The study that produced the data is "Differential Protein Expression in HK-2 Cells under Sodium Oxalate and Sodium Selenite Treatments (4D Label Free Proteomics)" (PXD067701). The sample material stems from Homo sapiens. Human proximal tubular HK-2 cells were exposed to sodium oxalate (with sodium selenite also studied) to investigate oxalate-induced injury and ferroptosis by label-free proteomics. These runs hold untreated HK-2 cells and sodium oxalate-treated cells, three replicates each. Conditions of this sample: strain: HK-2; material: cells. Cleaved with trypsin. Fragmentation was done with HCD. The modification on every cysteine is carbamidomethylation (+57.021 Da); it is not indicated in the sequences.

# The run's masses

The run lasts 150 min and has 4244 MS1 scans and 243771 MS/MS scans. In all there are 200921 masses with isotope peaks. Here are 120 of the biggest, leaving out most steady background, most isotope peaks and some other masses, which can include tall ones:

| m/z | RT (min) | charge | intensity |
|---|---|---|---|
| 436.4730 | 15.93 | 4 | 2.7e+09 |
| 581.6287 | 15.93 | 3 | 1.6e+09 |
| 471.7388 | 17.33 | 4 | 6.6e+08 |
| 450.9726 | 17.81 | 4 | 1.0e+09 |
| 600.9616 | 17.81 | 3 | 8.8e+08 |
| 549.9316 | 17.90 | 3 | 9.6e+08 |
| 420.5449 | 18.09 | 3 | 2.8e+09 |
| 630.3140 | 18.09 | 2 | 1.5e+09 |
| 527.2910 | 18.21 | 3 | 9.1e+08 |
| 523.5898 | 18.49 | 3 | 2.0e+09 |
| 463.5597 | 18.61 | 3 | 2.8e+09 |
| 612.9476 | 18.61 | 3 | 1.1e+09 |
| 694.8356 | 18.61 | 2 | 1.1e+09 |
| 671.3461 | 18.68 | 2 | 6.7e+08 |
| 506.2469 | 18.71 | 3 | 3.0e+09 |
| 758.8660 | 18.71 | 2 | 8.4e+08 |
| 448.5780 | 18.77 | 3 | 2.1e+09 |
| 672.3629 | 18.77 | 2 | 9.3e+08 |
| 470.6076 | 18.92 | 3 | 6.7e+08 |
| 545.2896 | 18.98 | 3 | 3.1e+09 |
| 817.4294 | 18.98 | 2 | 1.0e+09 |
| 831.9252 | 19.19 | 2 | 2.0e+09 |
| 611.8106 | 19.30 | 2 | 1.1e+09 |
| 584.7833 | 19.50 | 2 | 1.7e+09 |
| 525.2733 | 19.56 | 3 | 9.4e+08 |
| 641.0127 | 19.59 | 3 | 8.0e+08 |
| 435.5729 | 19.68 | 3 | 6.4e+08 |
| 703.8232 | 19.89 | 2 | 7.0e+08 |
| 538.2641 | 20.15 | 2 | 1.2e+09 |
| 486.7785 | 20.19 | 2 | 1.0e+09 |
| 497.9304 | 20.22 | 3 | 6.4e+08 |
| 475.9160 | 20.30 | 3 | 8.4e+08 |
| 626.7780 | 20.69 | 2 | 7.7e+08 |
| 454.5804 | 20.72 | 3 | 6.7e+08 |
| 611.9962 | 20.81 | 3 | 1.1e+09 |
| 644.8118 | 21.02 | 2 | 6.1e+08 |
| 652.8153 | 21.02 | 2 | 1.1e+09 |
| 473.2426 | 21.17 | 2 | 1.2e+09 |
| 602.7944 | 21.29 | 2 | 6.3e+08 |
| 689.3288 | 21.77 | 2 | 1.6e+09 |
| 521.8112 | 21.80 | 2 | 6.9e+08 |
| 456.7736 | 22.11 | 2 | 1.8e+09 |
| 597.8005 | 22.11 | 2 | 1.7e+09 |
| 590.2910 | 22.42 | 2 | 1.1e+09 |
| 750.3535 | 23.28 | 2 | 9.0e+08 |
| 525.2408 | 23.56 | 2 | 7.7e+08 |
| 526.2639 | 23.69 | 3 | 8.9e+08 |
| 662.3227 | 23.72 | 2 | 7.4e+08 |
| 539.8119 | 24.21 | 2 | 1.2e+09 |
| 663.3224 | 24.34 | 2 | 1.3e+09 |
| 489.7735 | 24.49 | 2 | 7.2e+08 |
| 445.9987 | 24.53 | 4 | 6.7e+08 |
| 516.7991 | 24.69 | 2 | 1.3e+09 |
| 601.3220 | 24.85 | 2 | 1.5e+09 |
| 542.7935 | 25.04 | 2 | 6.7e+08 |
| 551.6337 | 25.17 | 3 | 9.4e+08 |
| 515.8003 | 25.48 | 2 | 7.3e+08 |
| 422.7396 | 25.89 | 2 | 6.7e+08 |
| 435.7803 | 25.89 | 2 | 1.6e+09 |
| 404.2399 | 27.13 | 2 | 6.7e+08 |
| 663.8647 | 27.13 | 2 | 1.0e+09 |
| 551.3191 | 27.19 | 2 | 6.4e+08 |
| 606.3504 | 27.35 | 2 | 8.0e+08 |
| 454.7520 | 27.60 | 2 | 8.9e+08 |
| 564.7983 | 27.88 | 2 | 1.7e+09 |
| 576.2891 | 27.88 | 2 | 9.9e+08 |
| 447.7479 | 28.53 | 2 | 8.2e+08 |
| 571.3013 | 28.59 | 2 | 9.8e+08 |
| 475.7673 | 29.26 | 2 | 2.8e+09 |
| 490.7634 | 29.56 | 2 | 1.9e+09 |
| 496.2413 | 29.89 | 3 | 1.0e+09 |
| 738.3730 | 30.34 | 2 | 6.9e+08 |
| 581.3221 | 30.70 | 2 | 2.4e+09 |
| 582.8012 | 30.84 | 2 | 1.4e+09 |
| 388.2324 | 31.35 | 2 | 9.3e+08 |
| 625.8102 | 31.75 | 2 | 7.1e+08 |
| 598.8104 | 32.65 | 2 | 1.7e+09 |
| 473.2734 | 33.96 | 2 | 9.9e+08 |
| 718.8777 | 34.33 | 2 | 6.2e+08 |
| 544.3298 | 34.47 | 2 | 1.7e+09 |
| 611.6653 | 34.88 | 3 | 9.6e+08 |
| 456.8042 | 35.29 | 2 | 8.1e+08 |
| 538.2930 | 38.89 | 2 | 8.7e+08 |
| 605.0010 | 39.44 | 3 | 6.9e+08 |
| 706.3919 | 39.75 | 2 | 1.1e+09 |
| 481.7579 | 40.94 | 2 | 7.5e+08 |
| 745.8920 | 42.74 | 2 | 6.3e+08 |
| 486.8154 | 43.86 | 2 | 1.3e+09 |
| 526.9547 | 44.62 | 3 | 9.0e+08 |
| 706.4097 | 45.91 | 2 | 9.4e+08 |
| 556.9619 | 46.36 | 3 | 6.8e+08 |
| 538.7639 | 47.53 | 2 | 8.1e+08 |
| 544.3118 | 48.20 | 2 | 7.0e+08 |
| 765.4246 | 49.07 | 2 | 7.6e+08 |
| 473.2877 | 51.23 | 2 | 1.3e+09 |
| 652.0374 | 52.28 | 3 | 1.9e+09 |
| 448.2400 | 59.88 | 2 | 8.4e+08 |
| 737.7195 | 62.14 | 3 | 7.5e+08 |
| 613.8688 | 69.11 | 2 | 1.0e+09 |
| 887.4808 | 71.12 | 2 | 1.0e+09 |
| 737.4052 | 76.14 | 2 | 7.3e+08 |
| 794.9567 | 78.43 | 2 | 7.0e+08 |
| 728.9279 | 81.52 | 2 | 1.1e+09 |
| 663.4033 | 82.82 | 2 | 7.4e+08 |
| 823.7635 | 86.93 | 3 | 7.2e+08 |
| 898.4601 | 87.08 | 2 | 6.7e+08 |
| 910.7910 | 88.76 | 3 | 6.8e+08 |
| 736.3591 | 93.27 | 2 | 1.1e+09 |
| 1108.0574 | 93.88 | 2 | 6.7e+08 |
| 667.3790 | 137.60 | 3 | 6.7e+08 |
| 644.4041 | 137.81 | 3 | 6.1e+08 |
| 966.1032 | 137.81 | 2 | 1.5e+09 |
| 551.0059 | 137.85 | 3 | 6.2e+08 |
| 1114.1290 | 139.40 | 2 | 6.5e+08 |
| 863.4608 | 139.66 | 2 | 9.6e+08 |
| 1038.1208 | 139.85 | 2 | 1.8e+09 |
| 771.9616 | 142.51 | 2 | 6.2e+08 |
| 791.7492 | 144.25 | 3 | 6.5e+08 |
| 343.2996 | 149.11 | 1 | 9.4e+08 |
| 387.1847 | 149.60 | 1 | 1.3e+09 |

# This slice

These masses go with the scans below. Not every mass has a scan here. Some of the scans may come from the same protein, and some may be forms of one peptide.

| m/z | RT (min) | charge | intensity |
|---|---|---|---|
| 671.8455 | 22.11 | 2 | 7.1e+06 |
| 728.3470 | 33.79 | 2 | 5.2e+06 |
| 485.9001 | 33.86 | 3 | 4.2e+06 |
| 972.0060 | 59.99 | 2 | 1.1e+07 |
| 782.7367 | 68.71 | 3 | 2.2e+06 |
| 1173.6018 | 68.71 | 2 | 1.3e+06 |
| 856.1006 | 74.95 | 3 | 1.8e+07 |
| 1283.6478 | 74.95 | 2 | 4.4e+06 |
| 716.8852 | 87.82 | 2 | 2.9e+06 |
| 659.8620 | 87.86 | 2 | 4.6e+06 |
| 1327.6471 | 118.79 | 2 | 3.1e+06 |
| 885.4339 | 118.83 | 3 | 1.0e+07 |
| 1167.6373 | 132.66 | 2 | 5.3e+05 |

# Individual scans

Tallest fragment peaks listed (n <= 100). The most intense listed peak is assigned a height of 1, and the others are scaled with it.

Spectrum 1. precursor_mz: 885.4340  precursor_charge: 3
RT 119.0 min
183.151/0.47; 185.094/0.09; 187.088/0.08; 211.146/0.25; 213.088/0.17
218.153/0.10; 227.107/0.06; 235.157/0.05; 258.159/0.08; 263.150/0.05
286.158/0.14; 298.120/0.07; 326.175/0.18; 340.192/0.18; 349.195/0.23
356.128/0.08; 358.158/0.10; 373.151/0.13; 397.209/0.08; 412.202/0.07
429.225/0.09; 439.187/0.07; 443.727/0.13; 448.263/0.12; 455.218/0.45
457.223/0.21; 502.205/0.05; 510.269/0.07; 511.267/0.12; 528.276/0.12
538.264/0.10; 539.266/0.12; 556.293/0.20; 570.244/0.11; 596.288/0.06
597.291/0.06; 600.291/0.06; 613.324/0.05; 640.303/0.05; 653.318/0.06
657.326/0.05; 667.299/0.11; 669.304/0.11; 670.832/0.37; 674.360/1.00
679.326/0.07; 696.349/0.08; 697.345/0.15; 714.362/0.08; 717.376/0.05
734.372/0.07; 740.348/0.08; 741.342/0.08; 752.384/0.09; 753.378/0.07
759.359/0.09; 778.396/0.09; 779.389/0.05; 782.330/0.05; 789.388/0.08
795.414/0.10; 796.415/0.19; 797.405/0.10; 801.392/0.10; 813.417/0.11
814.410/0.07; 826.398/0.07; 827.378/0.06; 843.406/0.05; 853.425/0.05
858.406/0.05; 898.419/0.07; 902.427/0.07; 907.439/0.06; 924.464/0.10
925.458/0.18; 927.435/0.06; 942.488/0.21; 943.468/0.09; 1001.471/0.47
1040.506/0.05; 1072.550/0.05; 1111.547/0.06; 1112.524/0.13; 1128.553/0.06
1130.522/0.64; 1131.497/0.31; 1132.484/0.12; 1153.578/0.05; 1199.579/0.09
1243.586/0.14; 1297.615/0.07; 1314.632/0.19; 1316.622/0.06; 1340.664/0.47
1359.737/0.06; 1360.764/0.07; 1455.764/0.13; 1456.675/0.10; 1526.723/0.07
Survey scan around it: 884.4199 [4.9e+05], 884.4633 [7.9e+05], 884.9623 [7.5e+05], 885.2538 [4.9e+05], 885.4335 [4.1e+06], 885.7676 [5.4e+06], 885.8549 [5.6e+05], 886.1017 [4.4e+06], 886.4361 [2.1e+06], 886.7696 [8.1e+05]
Best match: VWGNVGTVEWADPIEDPDPEVMAK
Confidence in the match: very strong
Source protein: Heterogeneous nuclear ribonucleoprotein Q (SYNCRIP, O60506)
Peak assignments:
- y2, 218.153
- y3, 349.195
- y4, 448.263
- y6, 674.360
- y7, 789.388
- y8^2, 443.727
- y9, 1001.471
- y10, 1130.522
- y11, 1243.586
- y12, 1340.664
- y12^2, 670.832
- y14, 1526.723
- b2, 286.158
- b4, 457.223
- b5, 556.293
- b6, 613.324
- b7, 714.362
- b8, 813.417
- b9, 942.488
- b10, 1128.553
- b11, 1199.579
- b12, 1314.632
- y6-NH3, 657.326
- y10-H2O, 1112.524
- b5-NH3, 539.266
- b6-NH3, 596.288
- b7-H2O, 696.349
- b7-NH3, 697.345
- b8-H2O, 795.414
- b8-NH3, 796.415
- b9-H2O, 924.464
- b9-NH3, 925.458
- b10-NH3, 1111.547
- b12-NH3, 1297.615
- a2, 258.159
- a4, 429.225
- internal-PI-CO, 183.151
- internal-DP-CO, 185.094
- internal-PI, 211.146
- internal-DP, 213.088
- internal-PE, 227.107
- internal-DPI, 326.175
- internal-PIE, 340.192
- internal-WAD, 373.151
- internal-ADPI, 397.209
- internal-PDPE, 439.187
- internal-DPIE, 455.218
- internal-PIEDPD, 667.299

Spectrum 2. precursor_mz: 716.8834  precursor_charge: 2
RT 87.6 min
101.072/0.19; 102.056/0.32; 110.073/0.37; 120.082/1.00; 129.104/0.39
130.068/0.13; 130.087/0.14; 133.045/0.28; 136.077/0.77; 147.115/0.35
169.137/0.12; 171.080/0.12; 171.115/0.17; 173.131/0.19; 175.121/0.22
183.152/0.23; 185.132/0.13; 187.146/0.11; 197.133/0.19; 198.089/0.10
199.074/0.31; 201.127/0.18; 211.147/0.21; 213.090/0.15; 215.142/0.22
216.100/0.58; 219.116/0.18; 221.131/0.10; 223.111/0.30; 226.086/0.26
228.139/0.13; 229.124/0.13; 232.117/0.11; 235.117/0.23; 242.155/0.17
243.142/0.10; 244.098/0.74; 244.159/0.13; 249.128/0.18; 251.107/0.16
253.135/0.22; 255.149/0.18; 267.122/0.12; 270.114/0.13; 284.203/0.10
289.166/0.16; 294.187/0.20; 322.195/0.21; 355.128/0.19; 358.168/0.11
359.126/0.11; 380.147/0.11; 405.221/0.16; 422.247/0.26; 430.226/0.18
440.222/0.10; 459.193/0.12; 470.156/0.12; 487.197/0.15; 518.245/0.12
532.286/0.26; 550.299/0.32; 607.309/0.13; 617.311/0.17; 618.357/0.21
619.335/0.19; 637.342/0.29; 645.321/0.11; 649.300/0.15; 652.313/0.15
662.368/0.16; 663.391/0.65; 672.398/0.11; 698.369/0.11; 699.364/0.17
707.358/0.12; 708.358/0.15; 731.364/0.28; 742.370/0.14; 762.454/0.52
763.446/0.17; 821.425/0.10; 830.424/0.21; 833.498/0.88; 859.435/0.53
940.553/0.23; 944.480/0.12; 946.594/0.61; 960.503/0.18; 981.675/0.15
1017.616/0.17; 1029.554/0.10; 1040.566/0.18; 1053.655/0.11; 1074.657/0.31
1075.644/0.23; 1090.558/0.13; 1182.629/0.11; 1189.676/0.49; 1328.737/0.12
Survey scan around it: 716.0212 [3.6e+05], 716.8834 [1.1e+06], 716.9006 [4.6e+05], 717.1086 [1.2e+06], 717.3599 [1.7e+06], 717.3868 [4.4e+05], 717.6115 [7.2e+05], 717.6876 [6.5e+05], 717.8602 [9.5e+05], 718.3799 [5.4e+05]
Best match: NEDGALAVLQQFK
Confidence in the match: very strong
Source protein: Heterogeneous nuclear ribonucleoprotein Q (SYNCRIP, O60506)
Peak assignments:
- y1, 147.115
- y2, 294.187
- y3, 422.247
- y4, 550.299
- y5, 663.391
- y6, 762.454
- y7, 833.498
- y8, 946.594
- y9, 1017.616
- y10, 1074.657
- y11, 1189.676
- b2, 244.098
- b3, 359.126
- y1-H2O, 129.104
- y1-NH3, 130.087
- y3-NH3, 405.221
- b2-H2O, 226.086
- b5-NH3, 470.156
- a2, 216.100
- prec-NH3^2, 708.358
- internal-GAL, 242.155
- internal-LAV, 284.203
- imm Q, 101.072
- imm E, 102.056
- imm F, 120.082

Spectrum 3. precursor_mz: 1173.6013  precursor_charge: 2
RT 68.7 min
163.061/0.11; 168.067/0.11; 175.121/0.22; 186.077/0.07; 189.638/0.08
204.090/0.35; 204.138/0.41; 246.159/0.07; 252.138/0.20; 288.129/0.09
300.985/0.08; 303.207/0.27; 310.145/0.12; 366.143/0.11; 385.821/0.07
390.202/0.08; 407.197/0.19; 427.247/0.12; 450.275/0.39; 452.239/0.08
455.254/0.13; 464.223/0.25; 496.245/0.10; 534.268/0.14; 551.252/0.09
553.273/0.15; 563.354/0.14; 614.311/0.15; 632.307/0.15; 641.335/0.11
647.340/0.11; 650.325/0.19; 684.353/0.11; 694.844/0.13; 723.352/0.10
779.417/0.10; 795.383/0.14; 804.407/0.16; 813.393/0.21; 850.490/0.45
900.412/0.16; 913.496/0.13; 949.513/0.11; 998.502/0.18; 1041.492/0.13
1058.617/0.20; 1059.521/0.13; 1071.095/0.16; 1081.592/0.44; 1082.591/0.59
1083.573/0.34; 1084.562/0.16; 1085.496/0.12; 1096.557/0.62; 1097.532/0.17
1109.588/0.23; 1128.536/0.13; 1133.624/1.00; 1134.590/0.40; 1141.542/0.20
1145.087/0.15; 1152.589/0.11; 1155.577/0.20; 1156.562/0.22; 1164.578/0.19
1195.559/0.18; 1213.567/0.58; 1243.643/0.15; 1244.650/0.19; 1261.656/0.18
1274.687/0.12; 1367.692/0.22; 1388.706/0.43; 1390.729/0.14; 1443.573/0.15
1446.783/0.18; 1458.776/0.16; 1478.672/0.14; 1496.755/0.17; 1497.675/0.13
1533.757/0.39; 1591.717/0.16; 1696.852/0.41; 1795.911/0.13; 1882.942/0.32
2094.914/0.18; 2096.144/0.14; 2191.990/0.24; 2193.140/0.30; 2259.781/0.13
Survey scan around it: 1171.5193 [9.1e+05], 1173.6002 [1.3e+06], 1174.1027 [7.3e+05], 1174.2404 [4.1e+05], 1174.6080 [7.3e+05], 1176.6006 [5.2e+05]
Best match: GPPPDSVYSGQQPSVGTEIFVGK
Confidence in the match: very strong
Source protein: Heterogeneous nuclear ribonucleoprotein Q (SYNCRIP, O60506)
Peak assignments:
- y2, 204.138
- y3, 303.207
- y4, 450.275
- y5, 563.354
- y8, 850.490
- y11, 1133.624
- y12, 1261.656
- y14, 1446.783
- y16, 1696.852
- y17, 1795.911
- y18, 1882.942
- y21^2, 1096.557
- y22^2, 1145.087
- b3, 252.138
- b5, 464.223
- b6, 551.252
- b7, 650.325
- b8, 813.393
- b9, 900.412
- b11, 1085.496
- b12, 1213.567
- y12-H2O, 1243.643
- y12-NH3, 1244.650
- b7-H2O, 632.307
- b8-H2O, 795.383
- b12-H2O, 1195.559
- b15-H2O, 1478.672
- prec-H2O^2, 1164.578
- internal-PPD, 310.145
- internal-PPPD, 407.197
- internal-PPDSV, 496.245

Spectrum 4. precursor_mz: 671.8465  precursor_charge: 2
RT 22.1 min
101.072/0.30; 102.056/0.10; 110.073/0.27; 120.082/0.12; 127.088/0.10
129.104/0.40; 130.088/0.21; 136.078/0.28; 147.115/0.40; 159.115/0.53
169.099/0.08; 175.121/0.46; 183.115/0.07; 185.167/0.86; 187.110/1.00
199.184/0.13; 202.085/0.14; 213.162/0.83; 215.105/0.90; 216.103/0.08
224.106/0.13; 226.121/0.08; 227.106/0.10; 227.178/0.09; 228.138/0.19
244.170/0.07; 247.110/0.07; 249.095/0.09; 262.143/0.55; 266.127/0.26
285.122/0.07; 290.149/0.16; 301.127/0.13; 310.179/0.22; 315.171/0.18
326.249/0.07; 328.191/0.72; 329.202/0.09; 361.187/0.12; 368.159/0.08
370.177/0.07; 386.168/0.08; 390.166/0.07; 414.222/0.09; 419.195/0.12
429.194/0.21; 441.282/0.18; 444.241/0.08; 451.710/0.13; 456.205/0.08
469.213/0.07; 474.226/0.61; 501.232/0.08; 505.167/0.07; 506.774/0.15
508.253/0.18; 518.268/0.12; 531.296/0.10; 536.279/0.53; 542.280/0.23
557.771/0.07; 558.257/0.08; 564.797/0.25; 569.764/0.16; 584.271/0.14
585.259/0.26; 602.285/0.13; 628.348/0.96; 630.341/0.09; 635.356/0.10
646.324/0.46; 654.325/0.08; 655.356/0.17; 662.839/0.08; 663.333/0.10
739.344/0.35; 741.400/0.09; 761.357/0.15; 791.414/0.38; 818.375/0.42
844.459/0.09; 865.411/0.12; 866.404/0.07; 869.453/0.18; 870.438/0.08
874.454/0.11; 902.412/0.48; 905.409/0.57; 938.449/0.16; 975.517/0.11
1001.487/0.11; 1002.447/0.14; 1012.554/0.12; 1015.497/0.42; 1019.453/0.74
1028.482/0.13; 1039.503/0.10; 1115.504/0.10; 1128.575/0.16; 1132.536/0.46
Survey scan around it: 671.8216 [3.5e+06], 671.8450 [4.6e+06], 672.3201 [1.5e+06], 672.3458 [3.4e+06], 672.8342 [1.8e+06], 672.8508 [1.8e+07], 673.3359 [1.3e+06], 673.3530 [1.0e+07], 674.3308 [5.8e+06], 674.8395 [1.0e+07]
Best match: DVILYHQPDDK
Confidence in the match: very strong
Source protein: Heterogeneous nuclear ribonucleoprotein Q (SYNCRIP, O60506) (or a close relative)
Peak assignments:
- y1, 147.115
- y2, 262.143
- y4, 474.226
- y5, 602.285
- y6, 739.344
- y6^2, 370.177
- y7, 902.412
- y7^2, 451.710
- y8, 1015.497
- y8^2, 508.253
- y9, 1128.575
- y9^2, 564.797
- b2, 215.105
- b3, 328.191
- b6, 741.400
- y1-H2O, 129.104
- y1-NH3, 130.088
- y5-H2O, 584.271
- y5-NH3, 585.259
- b3-H2O, 310.179
- a2, 187.110
- prec-H2O^2, 662.839
- prec-NH3^2, 663.333
- internal-VIL, 326.249
- internal-LYH, 414.222
- internal-YHQ, 429.194
- internal-LYHQ, 542.280
- imm Q, 101.072
- imm H, 110.073
- imm Y, 136.078

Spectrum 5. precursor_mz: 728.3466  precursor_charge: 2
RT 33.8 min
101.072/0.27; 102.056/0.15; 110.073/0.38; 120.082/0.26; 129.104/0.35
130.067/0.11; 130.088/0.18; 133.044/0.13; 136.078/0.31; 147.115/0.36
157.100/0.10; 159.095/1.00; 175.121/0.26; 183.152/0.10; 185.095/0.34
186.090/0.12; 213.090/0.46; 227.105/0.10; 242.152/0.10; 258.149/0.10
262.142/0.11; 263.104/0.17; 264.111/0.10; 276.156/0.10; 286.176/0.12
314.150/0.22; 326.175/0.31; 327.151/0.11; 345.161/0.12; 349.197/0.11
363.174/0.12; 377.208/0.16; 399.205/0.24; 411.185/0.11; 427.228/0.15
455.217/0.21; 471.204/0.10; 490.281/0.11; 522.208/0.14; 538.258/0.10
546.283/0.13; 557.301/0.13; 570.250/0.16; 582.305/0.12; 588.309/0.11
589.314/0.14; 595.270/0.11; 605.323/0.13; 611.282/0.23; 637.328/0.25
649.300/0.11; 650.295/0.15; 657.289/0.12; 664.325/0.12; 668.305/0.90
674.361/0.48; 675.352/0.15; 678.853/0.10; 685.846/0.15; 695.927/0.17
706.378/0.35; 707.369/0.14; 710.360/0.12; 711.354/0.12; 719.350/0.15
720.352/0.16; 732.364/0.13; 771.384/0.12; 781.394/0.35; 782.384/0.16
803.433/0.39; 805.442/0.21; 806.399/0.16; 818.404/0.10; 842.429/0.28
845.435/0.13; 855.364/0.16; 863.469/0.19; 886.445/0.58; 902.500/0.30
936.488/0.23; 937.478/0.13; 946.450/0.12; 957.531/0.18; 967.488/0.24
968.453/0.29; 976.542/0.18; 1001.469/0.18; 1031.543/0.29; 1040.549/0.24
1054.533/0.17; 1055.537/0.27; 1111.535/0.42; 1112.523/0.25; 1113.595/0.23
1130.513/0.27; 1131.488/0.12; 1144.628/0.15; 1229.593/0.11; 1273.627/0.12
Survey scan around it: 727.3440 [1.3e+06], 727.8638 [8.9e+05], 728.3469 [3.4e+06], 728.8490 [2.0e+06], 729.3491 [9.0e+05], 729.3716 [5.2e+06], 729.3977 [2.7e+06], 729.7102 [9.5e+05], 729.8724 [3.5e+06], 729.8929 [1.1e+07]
Compared with scan 1, the neutral mass is about 1198.60 Da lighter. Recurring here: that scan's y3, y6, y9 and y10.
Best match: DPIEDPDPEVMAK
Confidence in the match: very strong
Source protein: Heterogeneous nuclear ribonucleoprotein Q (SYNCRIP, O60506)
Peak assignments:
- y1, 147.115
- y3, 349.197
- y6, 674.361
- y8, 886.445
- y9, 1001.469
- y10, 1130.513
- b2, 213.090
- b3, 326.175
- b4, 455.217
- b5, 570.250
- y1-H2O, 129.104
- y1-NH3, 130.088
- y7-H2O, 771.384
- y10-H2O, 1112.523
- b6-H2O, 649.300
- a2, 185.095
- prec-H2O^2, 719.350
- imm E, 102.056

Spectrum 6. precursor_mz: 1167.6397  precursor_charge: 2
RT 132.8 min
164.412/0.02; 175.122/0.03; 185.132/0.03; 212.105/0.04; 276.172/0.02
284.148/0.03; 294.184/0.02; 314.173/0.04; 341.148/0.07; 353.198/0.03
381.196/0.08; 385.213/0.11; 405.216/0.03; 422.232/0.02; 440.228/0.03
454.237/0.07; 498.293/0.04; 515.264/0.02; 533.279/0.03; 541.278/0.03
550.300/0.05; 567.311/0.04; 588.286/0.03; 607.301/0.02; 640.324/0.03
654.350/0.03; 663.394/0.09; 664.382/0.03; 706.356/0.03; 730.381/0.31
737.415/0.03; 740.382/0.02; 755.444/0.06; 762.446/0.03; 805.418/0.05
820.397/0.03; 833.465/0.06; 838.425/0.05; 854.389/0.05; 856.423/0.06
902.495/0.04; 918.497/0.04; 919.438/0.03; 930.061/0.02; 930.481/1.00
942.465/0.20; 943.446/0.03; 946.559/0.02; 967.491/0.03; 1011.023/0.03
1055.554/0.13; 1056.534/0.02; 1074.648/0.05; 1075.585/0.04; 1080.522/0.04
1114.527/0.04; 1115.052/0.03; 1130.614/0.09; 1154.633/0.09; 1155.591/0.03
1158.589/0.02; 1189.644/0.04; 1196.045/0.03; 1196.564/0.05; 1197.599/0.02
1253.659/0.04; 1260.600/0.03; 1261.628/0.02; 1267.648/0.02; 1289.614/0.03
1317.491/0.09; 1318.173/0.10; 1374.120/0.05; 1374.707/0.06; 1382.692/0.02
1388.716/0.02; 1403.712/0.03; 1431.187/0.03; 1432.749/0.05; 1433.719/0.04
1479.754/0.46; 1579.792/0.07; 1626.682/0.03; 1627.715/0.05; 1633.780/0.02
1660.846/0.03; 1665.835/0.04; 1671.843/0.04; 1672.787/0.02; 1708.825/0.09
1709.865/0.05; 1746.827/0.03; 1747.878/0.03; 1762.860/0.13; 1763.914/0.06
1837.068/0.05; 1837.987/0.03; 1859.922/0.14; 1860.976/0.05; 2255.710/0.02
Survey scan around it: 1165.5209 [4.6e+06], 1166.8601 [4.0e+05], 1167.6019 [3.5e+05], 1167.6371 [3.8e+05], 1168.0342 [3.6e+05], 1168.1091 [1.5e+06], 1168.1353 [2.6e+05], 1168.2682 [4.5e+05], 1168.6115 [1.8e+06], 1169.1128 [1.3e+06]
Against scan 2, the neutral mass is about 901.51 Da heavier. Shared peaks include that scan's y2, y4, y5, y6 and y10.
Best match: AIEALKEFNEDGALAVLQQFK
Confidence in the match: very strong
Source protein: Heterogeneous nuclear ribonucleoprotein Q (SYNCRIP, O60506)
Peak assignments:
- y2, 294.184
- y3, 422.232
- y4, 550.300
- y5, 663.394
- y6, 762.446
- y8, 946.559
- y10, 1074.648
- y11, 1189.644
- y13, 1432.749
- y14, 1579.792
- y15, 1708.825
- y18^2, 1011.023
- b2, 185.132
- b3, 314.173
- b4, 385.213
- b5, 498.293
- b7, 755.444
- b8, 902.495
- b11, 1260.600
- b16, 1671.843
- y2-H2O, 276.172
- y3-NH3, 405.216
- y4-NH3, 533.279
- b7-H2O, 737.415

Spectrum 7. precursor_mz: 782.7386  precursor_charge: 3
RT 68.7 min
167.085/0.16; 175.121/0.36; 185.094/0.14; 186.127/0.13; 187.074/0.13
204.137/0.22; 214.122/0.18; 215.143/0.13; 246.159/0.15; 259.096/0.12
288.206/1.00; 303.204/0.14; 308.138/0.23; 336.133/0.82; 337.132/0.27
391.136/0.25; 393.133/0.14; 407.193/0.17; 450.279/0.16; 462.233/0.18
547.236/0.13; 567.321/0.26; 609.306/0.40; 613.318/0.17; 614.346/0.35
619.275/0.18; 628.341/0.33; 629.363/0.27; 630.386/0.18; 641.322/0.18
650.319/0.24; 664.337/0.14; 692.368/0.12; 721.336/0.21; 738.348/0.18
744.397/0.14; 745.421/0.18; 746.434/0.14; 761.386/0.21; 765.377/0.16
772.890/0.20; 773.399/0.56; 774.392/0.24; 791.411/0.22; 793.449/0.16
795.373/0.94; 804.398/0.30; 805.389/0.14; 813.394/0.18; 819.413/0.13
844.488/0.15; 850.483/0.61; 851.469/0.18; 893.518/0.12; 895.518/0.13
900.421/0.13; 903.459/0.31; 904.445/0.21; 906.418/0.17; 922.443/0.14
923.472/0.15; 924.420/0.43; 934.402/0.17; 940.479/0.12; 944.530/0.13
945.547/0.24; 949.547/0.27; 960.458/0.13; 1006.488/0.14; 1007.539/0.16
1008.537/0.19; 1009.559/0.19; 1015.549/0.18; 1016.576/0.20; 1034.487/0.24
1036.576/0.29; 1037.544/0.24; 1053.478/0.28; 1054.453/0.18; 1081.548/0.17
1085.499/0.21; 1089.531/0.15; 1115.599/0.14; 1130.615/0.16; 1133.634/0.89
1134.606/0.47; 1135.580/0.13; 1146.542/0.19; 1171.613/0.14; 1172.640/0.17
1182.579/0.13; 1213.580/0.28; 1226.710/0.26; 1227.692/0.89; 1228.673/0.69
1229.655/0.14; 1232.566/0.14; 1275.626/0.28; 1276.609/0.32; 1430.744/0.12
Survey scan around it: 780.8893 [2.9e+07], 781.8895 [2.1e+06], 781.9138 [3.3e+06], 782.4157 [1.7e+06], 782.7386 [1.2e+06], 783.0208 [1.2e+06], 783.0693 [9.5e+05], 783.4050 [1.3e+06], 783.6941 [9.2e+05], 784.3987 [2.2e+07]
Same neutral mass as scan 3, in a different charge state and at about the same time. Recurring here: scan 3's b9, b11, b12, y2, y3, y4, y8 and y11.
Best match: GPPPDSVYSGQQPSVGTEIFVGK
Confidence in the match: very strong
Source protein: Heterogeneous nuclear ribonucleoprotein Q (SYNCRIP, O60506)
Peak assignments:
- y2, 204.137
- y3, 303.204
- y4, 450.279
- y7, 793.449
- y8, 850.483
- y9, 949.547
- y10, 1036.576
- y11, 1133.634
- y11^2, 567.321
- b7, 650.319
- b8, 813.394
- b9, 900.421
- b11, 1085.499
- b12, 1213.580
- y2-H2O, 186.127
- y11-H2O, 1115.599
- b8-H2O, 795.373

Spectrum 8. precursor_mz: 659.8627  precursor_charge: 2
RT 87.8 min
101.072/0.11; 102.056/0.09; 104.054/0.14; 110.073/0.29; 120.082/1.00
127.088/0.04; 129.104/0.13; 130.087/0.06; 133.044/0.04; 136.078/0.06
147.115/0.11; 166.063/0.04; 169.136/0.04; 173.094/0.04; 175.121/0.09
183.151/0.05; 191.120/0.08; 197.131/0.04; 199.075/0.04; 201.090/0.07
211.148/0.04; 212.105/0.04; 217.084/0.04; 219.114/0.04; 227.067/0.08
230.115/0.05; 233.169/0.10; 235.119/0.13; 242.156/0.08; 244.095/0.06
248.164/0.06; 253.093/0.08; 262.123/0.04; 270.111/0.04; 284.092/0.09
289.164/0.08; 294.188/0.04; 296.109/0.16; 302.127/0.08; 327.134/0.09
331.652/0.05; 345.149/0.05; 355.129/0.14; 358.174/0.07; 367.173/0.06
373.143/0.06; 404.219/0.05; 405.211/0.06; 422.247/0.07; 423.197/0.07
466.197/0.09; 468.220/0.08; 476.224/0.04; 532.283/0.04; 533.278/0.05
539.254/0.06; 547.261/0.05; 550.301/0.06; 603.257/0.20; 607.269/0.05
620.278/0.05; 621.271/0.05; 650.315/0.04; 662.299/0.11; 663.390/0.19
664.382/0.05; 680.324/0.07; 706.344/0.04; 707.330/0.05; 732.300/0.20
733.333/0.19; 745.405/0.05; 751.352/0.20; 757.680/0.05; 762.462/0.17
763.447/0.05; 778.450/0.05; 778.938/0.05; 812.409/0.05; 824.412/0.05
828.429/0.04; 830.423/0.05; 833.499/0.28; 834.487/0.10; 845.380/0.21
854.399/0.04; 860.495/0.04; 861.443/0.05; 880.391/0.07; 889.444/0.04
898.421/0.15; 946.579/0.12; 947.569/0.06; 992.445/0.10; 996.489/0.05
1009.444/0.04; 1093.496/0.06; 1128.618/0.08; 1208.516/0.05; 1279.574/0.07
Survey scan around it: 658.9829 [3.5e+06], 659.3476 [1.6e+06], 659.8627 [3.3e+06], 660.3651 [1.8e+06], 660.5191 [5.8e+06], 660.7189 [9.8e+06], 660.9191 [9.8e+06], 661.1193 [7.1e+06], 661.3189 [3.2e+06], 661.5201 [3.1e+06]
Compared with scan 2, the neutral mass is about 114.04 Da lighter. Shared peaks include scan 2's y1, y2, y3, y4, y5, y6, y7 and y8.
Best match: EDGALAVLQQFK
Confidence in the match: very strong
Source protein: Heterogeneous nuclear ribonucleoprotein Q (SYNCRIP, O60506)
Peak assignments:
- y1, 147.115
- y2, 294.188
- y3, 422.247
- y4, 550.301
- y5, 663.390
- y6, 762.462
- y7, 833.499
- y8, 946.579
- b4, 373.143
- y1-H2O, 129.104
- y1-NH3, 130.087
- y3-NH3, 405.211
- y4-NH3, 533.278
- b2-H2O, 227.067
- b3-H2O, 284.092
- b4-H2O, 355.129
- b5-H2O, 468.220
- b6-H2O, 539.254
- a1, 102.056
- a2, 217.084
- internal-DGA, 244.095
- imm Q, 101.072
- imm F, 120.082

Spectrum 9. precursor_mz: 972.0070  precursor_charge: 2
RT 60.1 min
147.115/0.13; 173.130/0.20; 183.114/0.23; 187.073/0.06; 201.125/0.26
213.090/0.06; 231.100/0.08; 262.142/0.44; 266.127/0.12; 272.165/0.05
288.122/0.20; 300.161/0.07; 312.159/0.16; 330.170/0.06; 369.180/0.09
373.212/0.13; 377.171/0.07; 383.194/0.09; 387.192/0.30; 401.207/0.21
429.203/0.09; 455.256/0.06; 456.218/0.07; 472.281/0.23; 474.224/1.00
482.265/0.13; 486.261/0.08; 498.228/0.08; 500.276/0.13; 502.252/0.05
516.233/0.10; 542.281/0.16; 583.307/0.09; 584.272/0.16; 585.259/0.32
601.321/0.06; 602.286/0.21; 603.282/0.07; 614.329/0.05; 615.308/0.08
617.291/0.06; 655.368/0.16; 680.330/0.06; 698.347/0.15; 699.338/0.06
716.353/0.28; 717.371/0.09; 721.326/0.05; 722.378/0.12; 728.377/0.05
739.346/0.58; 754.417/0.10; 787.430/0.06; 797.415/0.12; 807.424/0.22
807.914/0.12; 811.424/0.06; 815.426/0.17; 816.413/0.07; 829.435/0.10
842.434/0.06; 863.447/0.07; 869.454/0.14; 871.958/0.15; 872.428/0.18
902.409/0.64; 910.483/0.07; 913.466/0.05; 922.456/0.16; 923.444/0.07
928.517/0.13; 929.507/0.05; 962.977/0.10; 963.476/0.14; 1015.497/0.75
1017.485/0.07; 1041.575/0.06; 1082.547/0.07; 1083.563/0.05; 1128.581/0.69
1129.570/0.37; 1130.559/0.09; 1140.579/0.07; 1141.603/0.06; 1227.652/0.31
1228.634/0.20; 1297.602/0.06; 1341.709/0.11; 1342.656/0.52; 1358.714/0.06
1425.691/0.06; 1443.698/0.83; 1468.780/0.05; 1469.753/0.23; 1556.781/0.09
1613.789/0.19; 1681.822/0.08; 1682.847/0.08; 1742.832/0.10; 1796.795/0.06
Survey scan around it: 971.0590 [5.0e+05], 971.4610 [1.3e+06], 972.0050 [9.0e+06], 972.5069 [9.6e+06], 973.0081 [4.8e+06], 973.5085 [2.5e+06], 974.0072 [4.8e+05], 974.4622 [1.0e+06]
Compared with scan 4, this peptide measures about 600.32 Da heavier. Shared peaks include that scan's y1, y2, y4, y5, y6, y7, y8 and y9. Shifted by that mass: that scan's b2 to 815.426 (b8 here), b3 to 928.517 (b9 here), b6 to 1341.709 (b12 here).
Best match: VTEGLTDVILYHQPDDK
Confidence in the match: very strong
Source protein: Heterogeneous nuclear ribonucleoprotein Q (SYNCRIP, O60506)
Peak assignments:
- y1, 147.115
- y2, 262.142
- y3, 377.171
- y4, 474.224
- y5, 602.286
- y6, 739.346
- y7, 902.409
- y8, 1015.497
- y9, 1128.581
- y10, 1227.652
- y10^2, 614.329
- y11, 1342.656
- y12, 1443.698
- y12^2, 722.378
- y13, 1556.781
- y14^2, 807.424
- y15^2, 871.958
- y16^2, 922.456
- b2, 201.125
- b3, 330.170
- b4, 387.192
- b5, 500.276
- b6, 601.321
- b7, 716.353
- b8, 815.426
- b9, 928.517
- b10, 1041.575
- b12, 1341.709
- b13, 1469.753
- y4-H2O, 456.218
- y5-H2O, 584.272
- y5-NH3, 585.259
- y6-H2O, 721.326
- y12-H2O, 1425.691
- y16-H2O^2, 913.466
- b2-H2O, 183.114
- b3-H2O, 312.159
- b4-H2O, 369.180
- b5-H2O, 482.265
- b6-H2O, 583.307
- b7-H2O, 698.347
- b8-H2O, 797.415
- b9-H2O, 910.483
- a2, 173.130
- a5, 472.281
- a8, 787.430
- prec-H2O^2, 962.977
- prec-NH3^2, 963.476
- internal-EG, 187.073
- internal-PD, 213.090
- internal-TE, 231.100
- internal-HQ, 266.127
- internal-GLT, 272.165
- internal-TEG, 288.122
- internal-EGL, 300.161
- internal-TEGL, 401.207
- internal-LYHQ, 542.281

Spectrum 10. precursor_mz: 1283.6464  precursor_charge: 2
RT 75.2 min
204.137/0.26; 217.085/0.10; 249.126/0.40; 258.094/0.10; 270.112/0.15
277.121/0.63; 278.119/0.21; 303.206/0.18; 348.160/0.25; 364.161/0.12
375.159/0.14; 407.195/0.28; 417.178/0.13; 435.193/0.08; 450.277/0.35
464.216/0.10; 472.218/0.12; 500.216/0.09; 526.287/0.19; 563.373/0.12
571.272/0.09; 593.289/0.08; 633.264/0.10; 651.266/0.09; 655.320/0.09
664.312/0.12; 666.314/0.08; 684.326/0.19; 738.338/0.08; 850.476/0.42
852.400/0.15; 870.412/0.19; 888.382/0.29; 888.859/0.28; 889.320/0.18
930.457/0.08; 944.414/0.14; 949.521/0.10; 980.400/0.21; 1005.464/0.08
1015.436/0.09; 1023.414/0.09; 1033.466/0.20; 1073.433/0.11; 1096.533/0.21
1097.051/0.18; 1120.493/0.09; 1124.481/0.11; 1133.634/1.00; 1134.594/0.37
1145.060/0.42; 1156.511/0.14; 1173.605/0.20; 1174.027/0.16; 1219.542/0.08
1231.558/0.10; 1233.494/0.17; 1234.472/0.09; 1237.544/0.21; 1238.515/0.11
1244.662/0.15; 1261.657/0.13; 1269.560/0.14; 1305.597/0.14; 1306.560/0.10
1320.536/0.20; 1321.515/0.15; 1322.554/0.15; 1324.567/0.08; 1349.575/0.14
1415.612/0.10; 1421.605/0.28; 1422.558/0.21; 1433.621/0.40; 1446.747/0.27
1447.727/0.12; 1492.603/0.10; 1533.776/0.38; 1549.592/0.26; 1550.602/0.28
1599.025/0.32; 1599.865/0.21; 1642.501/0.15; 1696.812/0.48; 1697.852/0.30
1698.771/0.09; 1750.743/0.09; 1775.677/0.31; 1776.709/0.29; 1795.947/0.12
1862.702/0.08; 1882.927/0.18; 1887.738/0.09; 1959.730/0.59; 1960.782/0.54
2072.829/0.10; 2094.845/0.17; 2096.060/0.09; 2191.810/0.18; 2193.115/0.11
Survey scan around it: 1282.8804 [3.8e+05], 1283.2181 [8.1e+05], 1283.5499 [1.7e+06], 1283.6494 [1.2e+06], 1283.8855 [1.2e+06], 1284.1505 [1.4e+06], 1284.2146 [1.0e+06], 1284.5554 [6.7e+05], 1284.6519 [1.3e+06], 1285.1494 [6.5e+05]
Compared with scan 7, this peptide measures about 220.08 Da heavier. Shared peaks include scan 7's y2, y3, y4, y8 and y11. Shifted by that mass: scan 7's b7 to 870.412 (b9 here), b8 to 1033.466 (b10 here), b9 to 1120.493 (b11 here), b11 to 1305.597 (b13 here).
Best match: YGGPPPDSVYSGQQPSVGTEIFVGK
Confidence in the match: very strong
Source protein: Heterogeneous nuclear ribonucleoprotein Q (SYNCRIP, O60506)
Peak assignments:
- y2, 204.137
- y3, 303.206
- y4, 450.277
- y8, 850.476
- y9, 949.521
- y11, 1133.634
- y12, 1261.657
- y14, 1446.747
- y15, 1533.776
- y17, 1795.947
- y18, 1882.927
- y21^2, 1096.533
- y22^2, 1145.060
- y23^2, 1173.605
- b4, 375.159
- b5, 472.218
- b9, 870.412
- b10, 1033.466
- b11, 1120.493
- b13, 1305.597
- b14, 1433.621
- y12-NH3, 1244.662
- b9-H2O, 852.400
- b10-H2O, 1015.436
- b14-H2O, 1415.612
- b17-H2O, 1698.771
- a10, 1005.464
- internal-PSVGTE, 571.272
- internal-PPPDSV, 593.289

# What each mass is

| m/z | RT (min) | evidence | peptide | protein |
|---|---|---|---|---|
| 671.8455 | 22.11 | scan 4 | DVILYHQPDDK | SYNCRIP (or a close relative) |
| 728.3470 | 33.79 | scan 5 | DPIEDPDPEVMAK | SYNCRIP |
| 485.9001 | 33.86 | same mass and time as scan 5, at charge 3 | DPIEDPDPEVMAK | SYNCRIP |
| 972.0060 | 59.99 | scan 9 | VTEGLTDVILYHQPDDK | SYNCRIP |
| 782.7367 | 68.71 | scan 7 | GPPPDSVYSGQQPSVGTEIFVGK | SYNCRIP |
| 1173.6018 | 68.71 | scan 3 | GPPPDSVYSGQQPSVGTEIFVGK | SYNCRIP |
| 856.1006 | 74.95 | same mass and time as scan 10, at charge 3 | YGGPPPDSVYSGQQPSVGTEIFVGK | SYNCRIP |
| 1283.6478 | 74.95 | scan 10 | YGGPPPDSVYSGQQPSVGTEIFVGK | SYNCRIP |
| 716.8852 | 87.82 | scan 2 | NEDGALAVLQQFK | SYNCRIP |
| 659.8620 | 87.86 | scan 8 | EDGALAVLQQFK | SYNCRIP |
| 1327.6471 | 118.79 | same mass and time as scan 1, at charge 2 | VWGNVGTVEWADPIEDPDPEVMAK | SYNCRIP |
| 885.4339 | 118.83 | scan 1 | VWGNVGTVEWADPIEDPDPEVMAK | SYNCRIP |
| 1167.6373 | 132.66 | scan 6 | AIEALKEFNEDGALAVLQQFK | SYNCRIP |

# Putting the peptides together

- Scans 1, 2, 3, 4, 5, 6, 7, 8, 9 and 10: 9 peptides of Heterogeneous nuclear ribonucleoprotein Q (SYNCRIP, O60506). These scans cover residues 61-81, 144-168, 266-282 and 313-336 of its 623 residues. 1 of the peptides could also come from a close relative.